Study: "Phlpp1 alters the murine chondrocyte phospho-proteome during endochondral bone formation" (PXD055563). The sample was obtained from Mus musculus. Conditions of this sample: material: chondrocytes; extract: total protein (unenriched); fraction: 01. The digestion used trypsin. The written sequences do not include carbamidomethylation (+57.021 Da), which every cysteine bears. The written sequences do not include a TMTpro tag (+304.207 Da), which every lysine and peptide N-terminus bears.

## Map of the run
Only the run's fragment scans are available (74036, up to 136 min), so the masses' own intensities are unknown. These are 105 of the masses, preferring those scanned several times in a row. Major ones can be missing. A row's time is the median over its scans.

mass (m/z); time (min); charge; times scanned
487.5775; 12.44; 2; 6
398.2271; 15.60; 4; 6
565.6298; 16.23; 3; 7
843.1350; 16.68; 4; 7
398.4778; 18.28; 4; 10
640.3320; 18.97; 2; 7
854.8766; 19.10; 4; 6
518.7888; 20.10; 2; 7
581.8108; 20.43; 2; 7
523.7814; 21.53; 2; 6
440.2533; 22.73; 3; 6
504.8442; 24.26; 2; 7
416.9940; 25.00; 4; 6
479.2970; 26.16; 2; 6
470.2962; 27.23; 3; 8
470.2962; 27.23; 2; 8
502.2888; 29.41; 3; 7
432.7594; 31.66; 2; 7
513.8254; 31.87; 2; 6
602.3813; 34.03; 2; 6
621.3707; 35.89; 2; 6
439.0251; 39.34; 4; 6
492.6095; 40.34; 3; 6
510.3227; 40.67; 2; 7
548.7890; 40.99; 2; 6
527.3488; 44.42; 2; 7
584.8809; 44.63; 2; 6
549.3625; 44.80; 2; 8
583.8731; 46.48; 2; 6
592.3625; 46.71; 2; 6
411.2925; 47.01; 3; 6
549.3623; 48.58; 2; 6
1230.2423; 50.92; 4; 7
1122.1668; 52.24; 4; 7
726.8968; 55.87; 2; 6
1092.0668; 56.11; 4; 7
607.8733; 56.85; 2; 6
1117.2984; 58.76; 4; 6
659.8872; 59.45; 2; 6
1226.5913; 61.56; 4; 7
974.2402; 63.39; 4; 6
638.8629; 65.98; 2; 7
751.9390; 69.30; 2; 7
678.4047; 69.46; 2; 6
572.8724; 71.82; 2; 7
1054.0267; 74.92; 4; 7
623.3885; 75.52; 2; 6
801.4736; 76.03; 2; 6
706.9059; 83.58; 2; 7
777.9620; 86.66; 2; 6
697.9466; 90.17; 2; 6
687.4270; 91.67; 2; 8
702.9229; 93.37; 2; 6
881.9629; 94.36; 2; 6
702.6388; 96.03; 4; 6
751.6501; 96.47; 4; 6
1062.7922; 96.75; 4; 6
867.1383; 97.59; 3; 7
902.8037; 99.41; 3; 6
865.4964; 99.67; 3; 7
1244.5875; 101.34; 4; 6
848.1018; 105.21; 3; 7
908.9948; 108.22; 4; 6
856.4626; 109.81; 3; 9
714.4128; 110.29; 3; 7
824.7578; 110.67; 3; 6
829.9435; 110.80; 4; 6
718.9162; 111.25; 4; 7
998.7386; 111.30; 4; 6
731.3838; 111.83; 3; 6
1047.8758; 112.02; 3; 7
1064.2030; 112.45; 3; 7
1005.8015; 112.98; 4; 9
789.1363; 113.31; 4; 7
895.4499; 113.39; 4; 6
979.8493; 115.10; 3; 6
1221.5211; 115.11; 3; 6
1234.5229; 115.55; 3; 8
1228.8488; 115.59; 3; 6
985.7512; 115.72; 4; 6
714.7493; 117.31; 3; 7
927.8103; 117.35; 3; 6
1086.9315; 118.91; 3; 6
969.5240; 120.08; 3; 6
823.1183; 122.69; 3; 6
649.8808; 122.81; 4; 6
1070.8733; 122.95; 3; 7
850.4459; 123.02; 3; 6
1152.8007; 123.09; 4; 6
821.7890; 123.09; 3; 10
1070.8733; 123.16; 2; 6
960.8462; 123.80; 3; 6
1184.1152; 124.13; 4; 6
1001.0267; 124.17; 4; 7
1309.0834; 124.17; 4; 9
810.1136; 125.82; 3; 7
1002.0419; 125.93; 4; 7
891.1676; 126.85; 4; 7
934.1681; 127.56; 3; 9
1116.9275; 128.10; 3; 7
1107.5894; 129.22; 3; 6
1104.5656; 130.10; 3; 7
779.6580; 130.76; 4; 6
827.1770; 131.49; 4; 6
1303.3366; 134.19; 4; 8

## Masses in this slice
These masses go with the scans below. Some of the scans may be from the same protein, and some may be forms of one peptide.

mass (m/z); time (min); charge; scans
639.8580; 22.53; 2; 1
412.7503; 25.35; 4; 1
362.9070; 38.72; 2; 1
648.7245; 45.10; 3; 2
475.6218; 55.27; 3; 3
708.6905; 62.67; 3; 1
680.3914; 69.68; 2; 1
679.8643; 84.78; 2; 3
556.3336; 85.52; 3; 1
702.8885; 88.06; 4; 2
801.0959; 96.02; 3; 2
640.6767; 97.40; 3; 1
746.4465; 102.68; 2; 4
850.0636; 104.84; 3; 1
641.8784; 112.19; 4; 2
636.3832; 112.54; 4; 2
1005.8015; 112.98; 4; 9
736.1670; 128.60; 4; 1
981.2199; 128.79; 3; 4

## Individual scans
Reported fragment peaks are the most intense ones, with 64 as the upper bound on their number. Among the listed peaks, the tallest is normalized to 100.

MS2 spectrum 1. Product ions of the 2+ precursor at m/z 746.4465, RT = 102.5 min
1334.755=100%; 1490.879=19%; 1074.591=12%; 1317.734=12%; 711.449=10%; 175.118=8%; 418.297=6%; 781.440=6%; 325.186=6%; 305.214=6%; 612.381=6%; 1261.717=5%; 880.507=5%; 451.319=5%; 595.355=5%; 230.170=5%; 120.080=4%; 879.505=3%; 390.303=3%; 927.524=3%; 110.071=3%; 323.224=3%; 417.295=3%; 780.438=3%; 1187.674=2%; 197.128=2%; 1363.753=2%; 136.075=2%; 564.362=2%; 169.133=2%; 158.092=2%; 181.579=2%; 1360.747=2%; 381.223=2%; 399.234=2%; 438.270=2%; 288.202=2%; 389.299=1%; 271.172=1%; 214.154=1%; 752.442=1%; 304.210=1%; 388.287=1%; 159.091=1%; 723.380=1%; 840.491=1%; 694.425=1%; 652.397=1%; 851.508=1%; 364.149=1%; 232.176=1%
Interpretation: IFSEVPVQLR
Match confidence: 99%
From: Calpain-6 (Capn6, O35646)
Annotation:
mz,ion
120.080,Imm-F
158.092,y1-NH3
175.118,y1
271.172,y2-NH3
288.202,y2
305.214,tag ion
325.186,internal PVQ
364.149,internal FSE
390.303,a1
399.234,y3-NH3
418.297,b1
438.270,internal PVQL
595.355,y5-NH3
612.381,y5
652.397,b3
694.425,y6-NH3
711.449,y6
781.440,b4
840.491,y7
880.507,b5
927.524,y8
1074.591,y9

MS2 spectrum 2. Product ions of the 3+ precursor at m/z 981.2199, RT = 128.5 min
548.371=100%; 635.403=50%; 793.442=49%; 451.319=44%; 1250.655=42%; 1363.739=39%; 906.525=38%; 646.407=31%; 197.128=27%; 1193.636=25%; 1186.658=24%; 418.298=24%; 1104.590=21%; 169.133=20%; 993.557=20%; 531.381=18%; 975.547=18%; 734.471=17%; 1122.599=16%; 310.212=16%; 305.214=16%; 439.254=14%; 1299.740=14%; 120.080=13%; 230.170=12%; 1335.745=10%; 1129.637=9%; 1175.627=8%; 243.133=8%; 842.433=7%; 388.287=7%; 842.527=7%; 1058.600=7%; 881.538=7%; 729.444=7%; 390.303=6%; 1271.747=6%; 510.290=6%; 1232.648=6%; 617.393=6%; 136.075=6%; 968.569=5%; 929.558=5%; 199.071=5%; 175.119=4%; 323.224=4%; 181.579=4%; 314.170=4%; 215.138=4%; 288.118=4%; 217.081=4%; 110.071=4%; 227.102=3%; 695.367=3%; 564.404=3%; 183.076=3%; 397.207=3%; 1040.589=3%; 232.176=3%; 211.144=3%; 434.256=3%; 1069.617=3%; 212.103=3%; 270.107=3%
Interpretation: LIDM[+15.9949]LSEAGLPVIEATSFVSPK
Match confidence: 99%
From: Hydroxymethylglutaryl-CoA lyase, mitochondrial (Hmgcl, P38060)
Annotation:
mz,ion
120.080,Imm-F
169.133,internal PV-CO
197.128,internal PV
199.071,internal SE-H2O
211.144,internal LP
215.138,internal IE-CO
217.081,internal SE
243.133,internal IE
270.107,internal SEA-H2O
288.118,internal SEA
305.214,tag ion
310.212,internal LPV
314.170,internal IEA
390.303,a1
418.298,b1
439.254,internal PVIE
451.319,y1
510.290,internal PVIEA
531.381,b2
548.371,y2
617.393,y3-H2O
635.403,y3
646.407,b3
729.444,b4-CH4SO
734.471,y4
793.442,b4
842.527,b5-CH4SO
881.538,y5
906.525,b5
929.558,b6-CH4SO
968.569,y6
975.547,parent-NH3+++
993.557,b6
1058.600,b7-CH4SO
1069.617,y7
1104.590,b7-H2O
1122.599,b7
1129.637,b8-CH4SO
1175.627,b8-H2O
1186.658,b9-CH4SO
1193.636,b8
1232.648,b9-H2O
1250.655,b9
1299.740,b10-CH4SO
1335.745,a10
1363.739,b10

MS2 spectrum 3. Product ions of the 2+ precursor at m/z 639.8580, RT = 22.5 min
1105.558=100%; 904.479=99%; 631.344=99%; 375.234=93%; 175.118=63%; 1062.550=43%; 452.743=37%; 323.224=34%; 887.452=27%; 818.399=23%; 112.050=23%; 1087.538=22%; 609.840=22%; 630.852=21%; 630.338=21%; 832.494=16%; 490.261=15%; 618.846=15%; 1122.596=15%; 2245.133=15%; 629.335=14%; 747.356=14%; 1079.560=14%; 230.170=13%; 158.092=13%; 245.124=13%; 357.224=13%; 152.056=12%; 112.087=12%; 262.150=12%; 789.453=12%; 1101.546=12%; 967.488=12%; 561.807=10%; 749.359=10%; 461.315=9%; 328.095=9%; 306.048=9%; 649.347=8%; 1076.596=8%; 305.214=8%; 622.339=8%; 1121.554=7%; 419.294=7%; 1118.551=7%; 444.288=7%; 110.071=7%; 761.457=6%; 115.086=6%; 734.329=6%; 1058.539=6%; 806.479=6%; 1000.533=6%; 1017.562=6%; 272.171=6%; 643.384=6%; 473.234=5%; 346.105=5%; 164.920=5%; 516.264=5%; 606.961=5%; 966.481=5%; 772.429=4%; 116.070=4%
Interpretation: RAQEDISR
Match confidence: 99%
From: E3 ubiquitin-protein ligase BRE1B (Rnf40, Q3U319) (or a close relative)
Annotation:
mz,ion
112.087,Imm-R-NH3
158.092,y1-NH3
175.118,y1
245.124,y2-NH3
262.150,y2
305.214,tag ion
357.224,y3-H2O
375.234,y3
452.743,b5++
461.315,b1
473.234,y4-NH3
490.261,y4
630.852,parent-H2O++
631.344,parent-NH3++
643.384,b3-NH3
747.356,y6
761.457,a4
772.429,b4-NH3
789.453,b4
818.399,y7
887.452,b5-NH3
904.479,b5
1000.533,b6-NH3
1017.562,b6

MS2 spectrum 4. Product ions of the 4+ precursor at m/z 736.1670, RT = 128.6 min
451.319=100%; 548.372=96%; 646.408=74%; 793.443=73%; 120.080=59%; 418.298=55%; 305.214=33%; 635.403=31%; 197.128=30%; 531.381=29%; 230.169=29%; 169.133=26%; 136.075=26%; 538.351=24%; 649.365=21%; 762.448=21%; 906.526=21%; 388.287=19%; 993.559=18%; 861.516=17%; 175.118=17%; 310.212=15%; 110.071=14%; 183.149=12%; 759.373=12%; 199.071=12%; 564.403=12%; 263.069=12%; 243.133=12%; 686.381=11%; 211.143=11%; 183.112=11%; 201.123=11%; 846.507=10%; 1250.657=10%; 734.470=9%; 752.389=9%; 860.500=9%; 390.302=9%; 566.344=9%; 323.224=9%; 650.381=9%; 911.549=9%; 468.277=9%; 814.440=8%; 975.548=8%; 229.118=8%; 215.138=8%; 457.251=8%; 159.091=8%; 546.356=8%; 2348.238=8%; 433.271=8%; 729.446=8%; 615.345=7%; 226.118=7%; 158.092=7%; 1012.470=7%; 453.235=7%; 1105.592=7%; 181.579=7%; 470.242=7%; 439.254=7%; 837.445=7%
Same neutral mass as scan 2, at another charge and at about the same time. Recurring here: that scan's b4, b5, b6, b9, y1, y2, y3 and y4.
Interpretation: LIDM[+15.9949]LSEAGLPVIEATSFVSPK
Match confidence: 99%
From: Hydroxymethylglutaryl-CoA lyase, mitochondrial (Hmgcl, P38060)
Annotation:
mz,ion
120.080,Imm-F
169.133,internal PV-CO
183.112,internal LS-H2O
183.149,internal LP-CO
197.128,internal PV
201.123,internal LS
211.143,internal LP
215.138,internal IE-CO
229.118,internal ID
243.133,internal IE
263.069,internal DM[+15.9949]
305.214,tag ion
310.212,internal LPV
390.302,a1
418.298,b1
439.254,internal PVIE
451.319,y1
531.381,b2
548.372,y2
635.403,y3
646.408,b3
729.446,b4-CH4SO
734.470,y4
793.443,b4
906.526,b5
975.548,b6-H2O
993.559,b6
1250.657,b9

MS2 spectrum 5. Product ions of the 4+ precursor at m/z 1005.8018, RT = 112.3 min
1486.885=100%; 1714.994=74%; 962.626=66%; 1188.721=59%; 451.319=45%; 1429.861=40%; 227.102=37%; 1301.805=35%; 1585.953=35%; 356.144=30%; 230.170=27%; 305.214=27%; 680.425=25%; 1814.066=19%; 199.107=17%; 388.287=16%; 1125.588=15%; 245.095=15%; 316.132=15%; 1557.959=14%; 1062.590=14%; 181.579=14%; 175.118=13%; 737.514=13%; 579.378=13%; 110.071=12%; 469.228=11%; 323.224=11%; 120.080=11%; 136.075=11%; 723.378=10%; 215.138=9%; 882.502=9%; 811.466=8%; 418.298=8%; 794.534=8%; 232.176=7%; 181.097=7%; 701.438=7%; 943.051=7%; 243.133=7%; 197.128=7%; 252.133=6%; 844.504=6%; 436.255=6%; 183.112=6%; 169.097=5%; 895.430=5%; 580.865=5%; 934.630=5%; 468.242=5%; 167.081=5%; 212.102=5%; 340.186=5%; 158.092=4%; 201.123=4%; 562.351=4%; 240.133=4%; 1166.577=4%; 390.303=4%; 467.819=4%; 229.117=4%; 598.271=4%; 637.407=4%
Interpretation: KGPAPELQGVEVALAPEELELDPM[+15.9949]AMTQK
Match confidence: 99%
From: Splicing factor 3B subunit 2 (Sf3b2, Q3UJB0)
Annotation:
mz,ion
169.097,internal PA
199.107,internal PE-CO
201.123,internal VE-CO
215.138,internal EL-CO
227.102,internal PE
229.117,internal VE
243.133,internal EL
245.095,internal PM[+15.9949]
305.214,tag ion
316.132,internal PM[+15.9949]A
340.186,internal PEL
356.144,internal PEE
451.319,y1
468.242,internal PELQ
469.228,internal PEEL
562.351,y2-NH3
579.378,y2
598.271,internal PEELE
680.425,y3
737.514,b1
794.534,b2
811.466,y4
882.502,y5
934.630,a4
943.051,b13++
962.626,b4
1062.590,y7-CH4SO
1188.721,b6
1301.805,b7
1429.861,b8
1486.885,b9
1557.959,a10
1585.953,b10
1714.994,b11
1814.066,b12

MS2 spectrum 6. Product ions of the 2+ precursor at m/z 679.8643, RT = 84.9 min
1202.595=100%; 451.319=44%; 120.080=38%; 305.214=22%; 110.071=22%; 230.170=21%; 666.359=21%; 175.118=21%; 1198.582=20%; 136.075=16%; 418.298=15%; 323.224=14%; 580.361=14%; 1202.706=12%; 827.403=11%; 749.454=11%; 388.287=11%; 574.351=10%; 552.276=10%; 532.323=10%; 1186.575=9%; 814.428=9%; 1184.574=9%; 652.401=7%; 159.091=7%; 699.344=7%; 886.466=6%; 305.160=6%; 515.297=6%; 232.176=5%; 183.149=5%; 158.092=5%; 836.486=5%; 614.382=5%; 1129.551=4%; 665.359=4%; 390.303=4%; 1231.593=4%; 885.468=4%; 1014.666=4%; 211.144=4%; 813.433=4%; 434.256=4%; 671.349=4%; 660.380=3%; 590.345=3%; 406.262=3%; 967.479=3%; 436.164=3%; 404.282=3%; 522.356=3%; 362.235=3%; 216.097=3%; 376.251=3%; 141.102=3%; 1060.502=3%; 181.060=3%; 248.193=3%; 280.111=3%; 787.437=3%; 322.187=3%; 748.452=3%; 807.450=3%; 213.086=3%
Interpretation: SCFQPLFR
Match confidence: 99%
From: Protein NDRG2 (Ndrg2, Q9QYG0)
Annotation:
mz,ion
120.080,Imm-F
158.092,y1-NH3
175.118,y1
305.160,y2-NH3
305.214,tag ion
322.187,y2
436.164,internal CFQ
515.297,y4-NH3
532.323,y4
552.276,b2
660.380,y5
671.349,parent-NH3++
699.344,b3
807.450,y6
827.403,b4
967.479,y7

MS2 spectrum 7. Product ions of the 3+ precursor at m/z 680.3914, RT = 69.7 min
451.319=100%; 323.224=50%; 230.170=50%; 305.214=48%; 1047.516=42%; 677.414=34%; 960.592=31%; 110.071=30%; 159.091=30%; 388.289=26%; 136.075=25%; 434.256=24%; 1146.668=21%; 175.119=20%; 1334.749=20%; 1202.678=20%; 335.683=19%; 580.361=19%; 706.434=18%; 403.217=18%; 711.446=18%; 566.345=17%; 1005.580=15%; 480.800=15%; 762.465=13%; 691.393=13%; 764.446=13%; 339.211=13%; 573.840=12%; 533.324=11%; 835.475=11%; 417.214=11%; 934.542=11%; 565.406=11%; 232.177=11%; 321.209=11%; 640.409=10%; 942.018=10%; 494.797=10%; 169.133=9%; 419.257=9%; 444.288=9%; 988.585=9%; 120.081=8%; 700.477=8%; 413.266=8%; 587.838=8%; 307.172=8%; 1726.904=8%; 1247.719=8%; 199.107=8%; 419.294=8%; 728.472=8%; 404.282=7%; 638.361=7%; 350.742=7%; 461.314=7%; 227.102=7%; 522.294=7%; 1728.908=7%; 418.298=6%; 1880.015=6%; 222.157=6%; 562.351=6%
Interpretation: RPVAPYWTSPEK
Match confidence: 99%
From: Fibroblast growth factor receptor 1 (Fgfr1, P16092)
Annotation:
mz,ion
136.075,Imm-Y
159.091,Imm-W
305.214,tag ion
339.211,y3++
413.266,b5++
451.319,y1
461.314,b1
494.797,b6++
562.351,y2-H2O
580.361,y2
587.838,b7++
638.361,b8++
640.409,b3-NH3
677.414,y3
700.477,a4
711.446,b4-NH3
728.472,b4
764.446,y4
960.592,a6
988.585,b6

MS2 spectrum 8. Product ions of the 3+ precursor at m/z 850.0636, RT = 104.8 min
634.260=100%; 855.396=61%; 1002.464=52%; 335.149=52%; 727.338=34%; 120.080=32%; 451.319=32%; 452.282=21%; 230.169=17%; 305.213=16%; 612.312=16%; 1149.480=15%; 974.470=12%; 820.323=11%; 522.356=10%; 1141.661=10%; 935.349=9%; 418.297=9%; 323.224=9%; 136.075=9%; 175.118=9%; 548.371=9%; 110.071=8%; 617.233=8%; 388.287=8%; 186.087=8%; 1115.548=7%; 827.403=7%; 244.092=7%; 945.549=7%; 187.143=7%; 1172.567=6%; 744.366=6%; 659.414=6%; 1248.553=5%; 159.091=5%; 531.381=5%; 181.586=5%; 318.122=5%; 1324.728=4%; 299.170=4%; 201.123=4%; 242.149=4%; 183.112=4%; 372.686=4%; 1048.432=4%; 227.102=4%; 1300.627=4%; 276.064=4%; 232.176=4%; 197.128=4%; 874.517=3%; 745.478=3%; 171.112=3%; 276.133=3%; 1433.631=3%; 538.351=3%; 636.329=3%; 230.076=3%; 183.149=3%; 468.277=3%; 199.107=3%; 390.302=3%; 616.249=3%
Interpretation: FCDQFLGQVTLDADPSDCR
Match confidence: 99%
From: Calpain-6 (Capn6, O35646)
Annotation:
mz,ion
120.080,Imm-F
171.112,internal LG
175.118,y1
183.112,internal VT-H2O
186.087,internal GQ
201.123,internal VT
244.092,internal DQ
276.064,internal CD
276.133,internal QF
299.170,internal LGQ
305.213,tag ion
318.122,y2-NH3
335.149,y2
452.282,b1
612.312,b2
616.249,y5-H2O
617.233,y5-NH3
634.260,y5
727.338,b3
820.323,y7
827.403,a4
855.396,b4
935.349,y8
974.470,a5
1002.464,b5
1048.432,y9
1115.548,b6
1149.480,y10
1172.567,b7
1248.553,y11
1300.627,b8
1433.631,y13

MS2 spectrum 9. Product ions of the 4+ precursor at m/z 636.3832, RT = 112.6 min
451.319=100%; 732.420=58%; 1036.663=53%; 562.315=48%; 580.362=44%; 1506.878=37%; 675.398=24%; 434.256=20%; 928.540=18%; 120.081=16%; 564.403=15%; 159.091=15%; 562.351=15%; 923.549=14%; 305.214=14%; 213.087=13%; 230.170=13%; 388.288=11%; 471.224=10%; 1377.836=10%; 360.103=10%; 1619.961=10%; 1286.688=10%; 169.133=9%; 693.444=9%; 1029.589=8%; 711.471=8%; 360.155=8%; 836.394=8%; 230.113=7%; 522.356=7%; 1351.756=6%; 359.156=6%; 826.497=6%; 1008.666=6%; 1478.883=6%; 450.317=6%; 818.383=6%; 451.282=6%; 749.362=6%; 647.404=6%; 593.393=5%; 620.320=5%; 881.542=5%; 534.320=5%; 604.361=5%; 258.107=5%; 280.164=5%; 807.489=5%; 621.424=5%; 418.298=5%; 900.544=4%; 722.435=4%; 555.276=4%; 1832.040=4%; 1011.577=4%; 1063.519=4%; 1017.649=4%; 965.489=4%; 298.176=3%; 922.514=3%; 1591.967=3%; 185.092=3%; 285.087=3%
Interpretation: GIEKPPFELPDFIK
Match confidence: 98%
From: Splicing factor 3B subunit 2 (Sf3b2, Q3UJB0)
Annotation:
mz,ion
120.081,Imm-F
305.214,tag ion
360.155,internal PDF
451.319,y1
471.224,internal PPFE
564.403,y2
604.361,b3
711.471,y3
826.497,y4
923.549,y5
1008.666,a4
1036.663,b4
1377.836,b7
1478.883,a8
1506.878,b8
1591.967,a9
1619.961,b9
1832.040,b11
Probably co-isolated: EADESLNFEEQILEAAK/4 at m/z 636.84, with y2 522.356, y3 593.393, b3 620.320, y4 722.435, b4 749.362, b5 836.394, b7 1063.519

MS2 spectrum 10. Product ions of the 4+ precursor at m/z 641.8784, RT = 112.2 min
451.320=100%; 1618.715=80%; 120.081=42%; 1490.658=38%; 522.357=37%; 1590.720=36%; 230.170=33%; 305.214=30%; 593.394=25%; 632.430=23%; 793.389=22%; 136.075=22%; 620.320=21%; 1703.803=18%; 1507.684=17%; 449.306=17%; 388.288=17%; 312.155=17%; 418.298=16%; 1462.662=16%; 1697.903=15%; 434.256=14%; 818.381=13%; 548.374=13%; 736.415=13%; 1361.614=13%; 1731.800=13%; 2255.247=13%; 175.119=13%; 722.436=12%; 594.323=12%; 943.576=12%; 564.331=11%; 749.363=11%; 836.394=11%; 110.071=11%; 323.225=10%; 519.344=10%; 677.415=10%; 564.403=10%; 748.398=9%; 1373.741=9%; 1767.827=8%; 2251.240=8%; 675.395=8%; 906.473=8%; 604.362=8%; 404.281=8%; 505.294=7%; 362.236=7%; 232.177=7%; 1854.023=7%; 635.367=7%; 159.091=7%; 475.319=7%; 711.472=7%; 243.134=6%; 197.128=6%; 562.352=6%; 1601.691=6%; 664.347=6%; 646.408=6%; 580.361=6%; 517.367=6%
Relative to scan 9, the neutral mass is about 21.98 Da heavier. Recurring here: scan 9's b3, y1, y2 and y3. Shifted by that mass: scan 9's b11 to 1854.023.
Interpretation: GIEKPPFELPDFIK and a sodium ion in place of a proton (+21.982 Da), position not fixed by the fragments
Match confidence: 90%
From: Splicing factor 3B subunit 2 (Sf3b2, Q3UJB0)
Annotation:
mz,ion
120.081,Imm-F
305.214,tag ion
362.236,b1
451.320,y1
475.319,b2
564.403,y2
604.362,b3
711.472,y3
1854.023,b11

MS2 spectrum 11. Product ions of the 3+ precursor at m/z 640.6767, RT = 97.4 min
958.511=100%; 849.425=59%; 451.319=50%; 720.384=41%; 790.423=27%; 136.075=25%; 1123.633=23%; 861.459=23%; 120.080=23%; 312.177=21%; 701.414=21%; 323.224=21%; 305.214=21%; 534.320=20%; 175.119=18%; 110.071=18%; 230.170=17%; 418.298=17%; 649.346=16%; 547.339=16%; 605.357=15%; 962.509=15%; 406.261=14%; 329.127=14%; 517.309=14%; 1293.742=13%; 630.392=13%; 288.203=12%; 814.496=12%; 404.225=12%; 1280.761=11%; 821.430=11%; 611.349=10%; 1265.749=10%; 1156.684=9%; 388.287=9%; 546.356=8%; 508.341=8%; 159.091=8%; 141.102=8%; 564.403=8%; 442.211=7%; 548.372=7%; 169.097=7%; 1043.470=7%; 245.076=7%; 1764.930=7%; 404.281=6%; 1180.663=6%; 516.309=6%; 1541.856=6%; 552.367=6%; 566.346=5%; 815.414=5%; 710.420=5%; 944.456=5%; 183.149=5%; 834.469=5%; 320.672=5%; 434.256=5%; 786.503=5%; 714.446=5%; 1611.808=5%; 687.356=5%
Interpretation: TQADELPACLLSAAR
Match confidence: 99%
From: Serine/threonine-protein kinase A-Raf (Araf, P04627)
Annotation:
mz,ion
141.102,internal PA-CO
169.097,internal PA
175.119,y1
245.076,internal DE
305.214,tag ion
329.127,internal PAC
404.225,y4
406.261,b1
442.211,internal LPAC
516.309,b2-H2O
517.309,y5
534.320,b2
605.357,b3
630.392,y6
720.384,b4
790.423,y7
821.430,a5
849.425,b5
861.459,y8
958.511,y9
962.509,b6

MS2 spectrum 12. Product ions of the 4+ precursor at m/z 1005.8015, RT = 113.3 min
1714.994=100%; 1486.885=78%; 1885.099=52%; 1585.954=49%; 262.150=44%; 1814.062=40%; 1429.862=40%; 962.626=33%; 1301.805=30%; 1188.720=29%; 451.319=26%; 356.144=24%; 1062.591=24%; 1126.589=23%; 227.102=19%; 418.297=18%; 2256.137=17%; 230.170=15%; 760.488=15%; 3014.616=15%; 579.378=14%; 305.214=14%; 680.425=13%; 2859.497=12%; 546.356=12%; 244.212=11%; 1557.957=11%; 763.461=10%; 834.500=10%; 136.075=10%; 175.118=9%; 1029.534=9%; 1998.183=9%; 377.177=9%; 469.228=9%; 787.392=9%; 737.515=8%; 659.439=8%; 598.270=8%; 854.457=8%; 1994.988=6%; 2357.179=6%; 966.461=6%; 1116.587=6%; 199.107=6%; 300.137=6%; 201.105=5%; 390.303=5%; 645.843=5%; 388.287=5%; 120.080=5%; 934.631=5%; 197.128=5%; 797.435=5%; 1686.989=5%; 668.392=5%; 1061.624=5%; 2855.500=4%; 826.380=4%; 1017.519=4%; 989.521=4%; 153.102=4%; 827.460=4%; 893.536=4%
Same precursor as scan 5. A modification may sit on another residue here, which would move the fragments between the two sites. The peaks in common include that scan's b8, b9, b10, b11, b12, y1, y2 and y3.
Interpretation: KGPAPELQGVEVALAPEELELDPMAM[+15.9949]TQK
Match confidence: 98%
From: Splicing factor 3B subunit 2 (Sf3b2, Q3UJB0)
Annotation:
mz,ion
199.107,internal PE-CO
227.102,internal PE
300.137,internal PMA
305.214,tag ion
356.144,internal PEE
451.319,y1
469.228,internal PEEL
579.378,y2
598.270,internal PEELE
680.425,y3
737.515,b1
763.461,y4-CH4SO
827.460,y4
834.500,y5-CH4SO
934.631,a4
962.626,b4
1029.534,y6
1062.591,y7-CH4SO
1126.589,y7
1188.720,b6
1301.805,b7
1429.862,b8
1486.885,b9
1557.957,a10
1585.954,b10
1686.989,a11
1714.994,b11
1814.062,b12
1885.099,b13
1998.183,b14

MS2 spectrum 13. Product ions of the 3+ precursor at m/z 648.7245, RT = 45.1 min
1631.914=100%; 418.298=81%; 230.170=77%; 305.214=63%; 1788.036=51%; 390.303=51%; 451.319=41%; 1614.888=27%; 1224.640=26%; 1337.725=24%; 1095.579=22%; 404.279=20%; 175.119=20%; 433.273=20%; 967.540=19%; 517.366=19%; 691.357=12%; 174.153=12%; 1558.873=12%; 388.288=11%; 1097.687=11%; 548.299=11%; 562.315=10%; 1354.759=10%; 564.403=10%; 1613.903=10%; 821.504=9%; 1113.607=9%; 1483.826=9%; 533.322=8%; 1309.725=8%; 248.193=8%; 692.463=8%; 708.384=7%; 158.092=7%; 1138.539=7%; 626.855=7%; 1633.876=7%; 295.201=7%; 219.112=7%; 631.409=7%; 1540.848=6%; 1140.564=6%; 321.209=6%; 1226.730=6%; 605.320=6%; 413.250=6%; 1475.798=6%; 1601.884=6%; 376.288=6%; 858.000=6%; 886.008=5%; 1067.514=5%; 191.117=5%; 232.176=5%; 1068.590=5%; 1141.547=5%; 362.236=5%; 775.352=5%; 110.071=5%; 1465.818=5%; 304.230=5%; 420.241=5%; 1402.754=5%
Interpretation: QEEKEQIK
Match confidence: 90%
Annotation:
mz,ion
305.214,tag ion
433.273,b1
451.319,y1
562.315,b2
564.403,y2
626.855,b5++
691.357,b3
692.463,y3
821.504,y4

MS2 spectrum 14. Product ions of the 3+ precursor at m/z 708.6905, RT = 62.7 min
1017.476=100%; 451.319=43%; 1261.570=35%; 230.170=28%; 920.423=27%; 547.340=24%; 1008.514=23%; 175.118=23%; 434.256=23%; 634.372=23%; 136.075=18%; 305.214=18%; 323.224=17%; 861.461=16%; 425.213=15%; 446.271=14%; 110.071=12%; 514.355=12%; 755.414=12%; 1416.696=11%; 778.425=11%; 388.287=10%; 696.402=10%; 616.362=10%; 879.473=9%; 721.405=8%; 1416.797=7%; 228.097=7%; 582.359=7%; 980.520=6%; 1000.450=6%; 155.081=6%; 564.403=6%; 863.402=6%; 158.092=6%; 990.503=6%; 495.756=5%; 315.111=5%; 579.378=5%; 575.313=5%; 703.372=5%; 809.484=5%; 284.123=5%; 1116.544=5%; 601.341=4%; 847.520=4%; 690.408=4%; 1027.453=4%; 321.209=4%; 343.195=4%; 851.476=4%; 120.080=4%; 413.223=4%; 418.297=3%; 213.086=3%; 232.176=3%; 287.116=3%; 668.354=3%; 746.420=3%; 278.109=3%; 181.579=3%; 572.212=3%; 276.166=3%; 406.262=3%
Interpretation: ELSSGTEVPGCQEGLTR
Match confidence: 99%
From: E3 ubiquitin-protein ligase BRE1B (Rnf40, Q3U319)
Annotation:
mz,ion
155.081,internal PG
158.092,y1-NH3
175.118,y1
276.166,y2
305.214,tag ion
315.111,internal PGC
406.262,a1
434.256,b1
446.271,y4
547.340,b2
572.212,internal PGCQE
575.313,y5
616.362,b3-H2O
634.372,b3
703.372,y6
721.405,b4
778.425,b5
851.476,a6
861.461,b6-H2O
863.402,y7
879.473,b6
920.423,y8
980.520,a7
990.503,b7-H2O
1000.450,y9-NH3
1008.514,b7
1017.476,y9
1116.544,y10

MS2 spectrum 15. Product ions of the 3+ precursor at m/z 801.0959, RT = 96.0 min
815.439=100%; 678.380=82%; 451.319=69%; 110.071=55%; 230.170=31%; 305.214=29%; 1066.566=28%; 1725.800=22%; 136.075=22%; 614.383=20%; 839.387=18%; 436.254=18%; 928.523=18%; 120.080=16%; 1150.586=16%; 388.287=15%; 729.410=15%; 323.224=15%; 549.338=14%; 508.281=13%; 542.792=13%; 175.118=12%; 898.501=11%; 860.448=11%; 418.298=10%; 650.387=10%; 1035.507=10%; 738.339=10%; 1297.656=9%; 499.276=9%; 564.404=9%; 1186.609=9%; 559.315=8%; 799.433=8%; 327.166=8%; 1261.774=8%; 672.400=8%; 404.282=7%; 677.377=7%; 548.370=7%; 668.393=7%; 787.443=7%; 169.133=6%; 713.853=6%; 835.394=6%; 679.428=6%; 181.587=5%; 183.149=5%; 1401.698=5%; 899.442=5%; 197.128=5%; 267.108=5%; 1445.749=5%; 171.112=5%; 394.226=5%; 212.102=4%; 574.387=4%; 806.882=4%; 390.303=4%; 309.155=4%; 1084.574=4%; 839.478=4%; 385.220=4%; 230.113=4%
Interpretation: MLEHLSSLPTQMDYK
Match confidence: 99%
From: Signal peptidase complex subunit 1 (Spcs1, Q9D958)
Annotation:
mz,ion
110.071,Imm-H
136.075,Imm-Y
212.102,internal TQ-H2O
230.113,internal TQ
267.108,internal EH
305.214,tag ion
309.155,internal PTQ-H2O
327.166,internal PTQ
436.254,b1
451.319,y1
499.276,b6-H2O++
508.281,b6++
542.792,b7-H2O++
549.338,b2
614.383,y2
650.387,a3
678.380,b3
729.410,y3
787.443,a4
815.439,b4
860.448,y4
928.523,b5
1084.574,b7-H2O
1186.609,y7
Probably co-isolated: VTYMVHDFEEGGGVAM[+15.9949]GMYNQDK/4 at m/z 801.38, with b3 668.393, b4 799.433, b5 898.501, b7 1150.586, b8 1297.656

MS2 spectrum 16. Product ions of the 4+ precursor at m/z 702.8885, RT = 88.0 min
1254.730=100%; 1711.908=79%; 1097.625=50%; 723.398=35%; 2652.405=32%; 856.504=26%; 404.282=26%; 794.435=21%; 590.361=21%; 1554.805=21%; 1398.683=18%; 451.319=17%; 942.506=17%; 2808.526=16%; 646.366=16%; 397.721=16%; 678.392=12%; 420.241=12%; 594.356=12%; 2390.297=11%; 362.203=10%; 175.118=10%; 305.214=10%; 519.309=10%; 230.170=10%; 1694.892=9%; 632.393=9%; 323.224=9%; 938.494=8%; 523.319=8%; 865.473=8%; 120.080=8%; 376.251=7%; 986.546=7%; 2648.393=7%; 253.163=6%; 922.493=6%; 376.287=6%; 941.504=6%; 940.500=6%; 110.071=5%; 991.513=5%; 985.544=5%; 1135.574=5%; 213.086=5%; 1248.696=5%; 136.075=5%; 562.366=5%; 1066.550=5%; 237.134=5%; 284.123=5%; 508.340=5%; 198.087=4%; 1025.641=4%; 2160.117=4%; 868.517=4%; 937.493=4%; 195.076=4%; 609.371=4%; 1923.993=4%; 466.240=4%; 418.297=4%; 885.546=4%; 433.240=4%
Interpretation: DVIPRPDPGTSDLREPLPVQFR
Match confidence: 90%
From: E3 ubiquitin-protein ligase BRE1B (Rnf40, Q3U319)
Annotation:
mz,ion
120.080,Imm-F
175.118,y1
213.086,internal PD
305.214,tag ion
420.241,b1
466.240,internal PRPD
519.309,b2
632.393,b3
646.366,y5
856.504,y7
868.517,b5-NH3
885.546,b5
985.544,y8
1097.625,b7
1254.730,y10
1554.805,b12
1694.892,y15-NH3
1711.908,y15
1923.993,y17
2160.117,y19-NH3
2808.526,parent

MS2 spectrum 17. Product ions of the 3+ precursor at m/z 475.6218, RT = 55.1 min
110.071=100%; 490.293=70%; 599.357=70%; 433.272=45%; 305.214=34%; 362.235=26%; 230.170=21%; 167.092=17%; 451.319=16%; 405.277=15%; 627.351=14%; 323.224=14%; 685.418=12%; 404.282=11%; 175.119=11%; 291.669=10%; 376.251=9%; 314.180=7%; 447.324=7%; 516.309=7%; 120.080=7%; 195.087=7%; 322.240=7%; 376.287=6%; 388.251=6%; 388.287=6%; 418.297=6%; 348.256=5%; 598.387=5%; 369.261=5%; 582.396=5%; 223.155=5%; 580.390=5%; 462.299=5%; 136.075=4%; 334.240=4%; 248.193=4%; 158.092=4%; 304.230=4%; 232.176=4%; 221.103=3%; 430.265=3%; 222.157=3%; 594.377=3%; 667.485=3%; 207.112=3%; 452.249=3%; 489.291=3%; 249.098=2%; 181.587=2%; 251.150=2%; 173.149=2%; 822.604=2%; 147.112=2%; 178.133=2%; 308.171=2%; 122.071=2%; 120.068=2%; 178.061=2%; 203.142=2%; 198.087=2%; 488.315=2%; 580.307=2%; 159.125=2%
Interpretation: QGHISFK
Match confidence: 65%
Next best: something else - 35%
From: Calpain-6 (Capn6, O35646), if the peptide is right
Annotation:
mz,ion
110.071,Imm-H
120.080,Imm-F
167.092,internal GH-CO
195.087,internal GH
223.155,internal HI-CO
251.150,internal HI
305.214,tag ion
308.171,internal GHI
314.180,b3++
405.277,a1
433.272,b1
451.319,y1
462.299,a2
490.293,b2
598.387,y2
599.357,a3
627.351,b3
685.418,y3

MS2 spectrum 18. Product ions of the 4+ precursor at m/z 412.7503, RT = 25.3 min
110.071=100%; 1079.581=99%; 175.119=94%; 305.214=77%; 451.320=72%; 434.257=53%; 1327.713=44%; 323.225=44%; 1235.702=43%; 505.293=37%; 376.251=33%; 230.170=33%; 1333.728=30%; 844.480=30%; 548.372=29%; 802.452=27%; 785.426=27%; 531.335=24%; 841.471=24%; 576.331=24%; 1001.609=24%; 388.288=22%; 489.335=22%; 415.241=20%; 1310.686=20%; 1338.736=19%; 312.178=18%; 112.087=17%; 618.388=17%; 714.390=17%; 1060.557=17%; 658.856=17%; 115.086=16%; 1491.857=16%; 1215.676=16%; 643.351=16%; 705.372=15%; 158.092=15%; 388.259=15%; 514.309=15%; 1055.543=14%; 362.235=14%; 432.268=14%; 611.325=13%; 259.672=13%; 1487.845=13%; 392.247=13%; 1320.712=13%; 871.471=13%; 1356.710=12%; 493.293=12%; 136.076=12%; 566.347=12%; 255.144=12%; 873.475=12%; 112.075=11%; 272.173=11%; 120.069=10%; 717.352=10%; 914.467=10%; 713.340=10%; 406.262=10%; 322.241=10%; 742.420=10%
Interpretation: GREPEARPK
Match confidence: 90%
From: E3 ubiquitin-protein ligase BRE1B (Rnf40, Q3U319)
Annotation:
mz,ion
112.087,Imm-R-NH3
259.672,b2++
305.214,tag ion
362.235,b1
388.259,y4++
451.320,y1
548.372,y2
873.475,b5
1001.609,y6

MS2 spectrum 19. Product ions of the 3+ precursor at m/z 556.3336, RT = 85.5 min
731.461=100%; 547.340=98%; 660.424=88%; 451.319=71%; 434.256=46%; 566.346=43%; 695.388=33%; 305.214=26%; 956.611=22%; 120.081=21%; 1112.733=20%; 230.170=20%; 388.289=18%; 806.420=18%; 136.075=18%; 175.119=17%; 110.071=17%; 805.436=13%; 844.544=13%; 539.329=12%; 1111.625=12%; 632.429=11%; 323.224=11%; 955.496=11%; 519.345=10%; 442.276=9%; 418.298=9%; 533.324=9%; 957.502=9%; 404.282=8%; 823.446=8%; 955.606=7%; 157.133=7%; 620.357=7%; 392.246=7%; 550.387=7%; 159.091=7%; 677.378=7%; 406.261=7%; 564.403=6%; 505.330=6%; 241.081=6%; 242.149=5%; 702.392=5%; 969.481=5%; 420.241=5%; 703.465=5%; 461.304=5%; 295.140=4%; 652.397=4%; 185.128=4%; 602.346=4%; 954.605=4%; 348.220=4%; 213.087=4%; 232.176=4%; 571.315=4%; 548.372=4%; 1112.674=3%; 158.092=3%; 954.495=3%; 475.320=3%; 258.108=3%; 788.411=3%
Interpretation: ELIALQEDK
Match confidence: 99%
From: Sarcolemmal membrane-associated protein (Slmap, Q3URD3)
Annotation:
mz,ion
157.133,internal IA-CO
185.128,internal IA
242.149,internal LQ
258.108,internal QE
305.214,tag ion
406.261,a1
434.256,b1
451.319,y1
519.345,a2
547.340,b2
566.346,y2
632.429,a3
660.424,b3
677.378,y3-H2O
695.388,y3
703.465,a4
731.461,b4
805.436,y4-H2O
806.420,y4-NH3
823.446,y4
844.544,b5

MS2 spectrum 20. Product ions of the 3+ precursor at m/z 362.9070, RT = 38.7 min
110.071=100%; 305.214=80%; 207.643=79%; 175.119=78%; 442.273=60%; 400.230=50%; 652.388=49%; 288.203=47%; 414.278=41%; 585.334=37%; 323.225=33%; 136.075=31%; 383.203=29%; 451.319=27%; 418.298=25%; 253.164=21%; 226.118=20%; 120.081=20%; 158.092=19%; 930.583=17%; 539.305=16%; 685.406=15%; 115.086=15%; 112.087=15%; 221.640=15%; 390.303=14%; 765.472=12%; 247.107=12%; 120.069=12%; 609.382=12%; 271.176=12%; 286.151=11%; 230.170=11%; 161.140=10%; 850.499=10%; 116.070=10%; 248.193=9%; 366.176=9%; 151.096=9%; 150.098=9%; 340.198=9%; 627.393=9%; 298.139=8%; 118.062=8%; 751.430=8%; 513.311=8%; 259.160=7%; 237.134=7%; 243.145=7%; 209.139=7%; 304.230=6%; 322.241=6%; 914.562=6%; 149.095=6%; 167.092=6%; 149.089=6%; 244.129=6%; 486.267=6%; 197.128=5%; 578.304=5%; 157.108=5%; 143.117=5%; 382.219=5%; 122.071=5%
Interpretation: LRPGALR
Match confidence: 45%
Next best: RLAGPLR - 15%; something else - 40%
Another sequence also explains some of the peaks.
Annotation, taking the likeliest candidate:
mz,ion
112.087,Imm-R-NH3
157.108,y1-H2O
158.092,y1-NH3
175.119,y1
226.118,internal PGA
271.176,y2-NH3
288.203,y2
305.214,tag ion
382.219,internal RPGA
390.303,a1
418.298,b1
513.311,y5
652.388,y6-NH3

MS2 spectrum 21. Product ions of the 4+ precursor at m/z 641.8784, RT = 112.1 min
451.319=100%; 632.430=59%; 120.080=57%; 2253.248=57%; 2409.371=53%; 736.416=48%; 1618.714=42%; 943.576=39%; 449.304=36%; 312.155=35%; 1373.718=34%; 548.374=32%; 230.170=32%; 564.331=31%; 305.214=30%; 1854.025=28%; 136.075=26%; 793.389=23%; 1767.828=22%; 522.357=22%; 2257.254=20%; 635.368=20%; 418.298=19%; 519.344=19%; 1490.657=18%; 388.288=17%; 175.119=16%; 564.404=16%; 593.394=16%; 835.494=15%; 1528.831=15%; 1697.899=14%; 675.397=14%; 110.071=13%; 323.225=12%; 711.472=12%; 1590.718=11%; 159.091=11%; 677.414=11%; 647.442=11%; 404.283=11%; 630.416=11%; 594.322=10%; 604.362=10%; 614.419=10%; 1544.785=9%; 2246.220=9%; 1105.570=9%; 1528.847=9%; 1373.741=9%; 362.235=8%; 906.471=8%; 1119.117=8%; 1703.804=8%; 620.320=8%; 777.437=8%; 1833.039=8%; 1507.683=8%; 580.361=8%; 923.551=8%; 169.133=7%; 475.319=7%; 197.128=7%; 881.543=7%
Interpretation: no reliable match

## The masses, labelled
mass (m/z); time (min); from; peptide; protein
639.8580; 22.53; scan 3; RAQEDISR; Rnf40 (or a close relative)
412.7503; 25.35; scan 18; GREPEARPK; Rnf40
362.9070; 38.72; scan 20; LRPGALR (only a guess); -
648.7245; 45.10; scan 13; QEEKEQIK; -
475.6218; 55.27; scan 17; QGHISFK (uncertain); Capn6, if the peptide is right
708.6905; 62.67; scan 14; ELSSGTEVPGCQEGLTR; Rnf40
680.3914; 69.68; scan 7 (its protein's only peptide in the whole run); RPVAPYWTSPEK; Fgfr1 (rests on one peptide)
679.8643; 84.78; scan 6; SCFQPLFR; Ndrg2
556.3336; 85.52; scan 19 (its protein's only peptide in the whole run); ELIALQEDK; Slmap (rests on one peptide)
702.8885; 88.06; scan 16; DVIPRPDPGTSDLREPLPVQFR; Rnf40
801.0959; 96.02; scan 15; MLEHLSSLPTQMDYK; Spcs1
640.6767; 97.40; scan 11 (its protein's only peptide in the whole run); TQADELPACLLSAAR; Araf (rests on one peptide)
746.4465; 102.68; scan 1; IFSEVPVQLR; Capn6
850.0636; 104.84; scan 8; FCDQFLGQVTLDADPSDCR; Capn6
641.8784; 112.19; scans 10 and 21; GIEKPPFELPDFIK plus a sodium ion in place of a proton (+21.982 Da), site not determined; Sf3b2
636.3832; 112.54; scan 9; GIEKPPFELPDFIK; Sf3b2
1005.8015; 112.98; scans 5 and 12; KGPAPELQGVEVALAPEELELDPM[+15.9949]AMTQK; Sf3b2
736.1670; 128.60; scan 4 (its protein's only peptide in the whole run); LIDM[+15.9949]LSEAGLPVIEATSFVSPK; Hmgcl (rests on one peptide)
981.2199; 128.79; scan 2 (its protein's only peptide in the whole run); LIDM[+15.9949]LSEAGLPVIEATSFVSPK; Hmgcl (rests on one peptide)

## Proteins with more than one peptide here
- Scans 1 and 8: 2 peptides of Calpain-6 (Capn6, O35646). These scans cover residues 486-495 and 588-606 of its 641 residues. Scan 17 may belong here too.
- Scans 3, 14, 16 and 18: 4 peptides of E3 ubiquitin-protein ligase BRE1B (Rnf40, Q3U319). These scans cover residues 117-155, 603-611 and 907-914 of its 1001 residues. 1 of the peptides could also come from a close relative.
- Scans 5, 9, 10 and 12: 2 peptides of Splicing factor 3B subunit 2 (Sf3b2, Q3UJB0). These scans cover residues 499-512 and 798-826 of its 878 residues.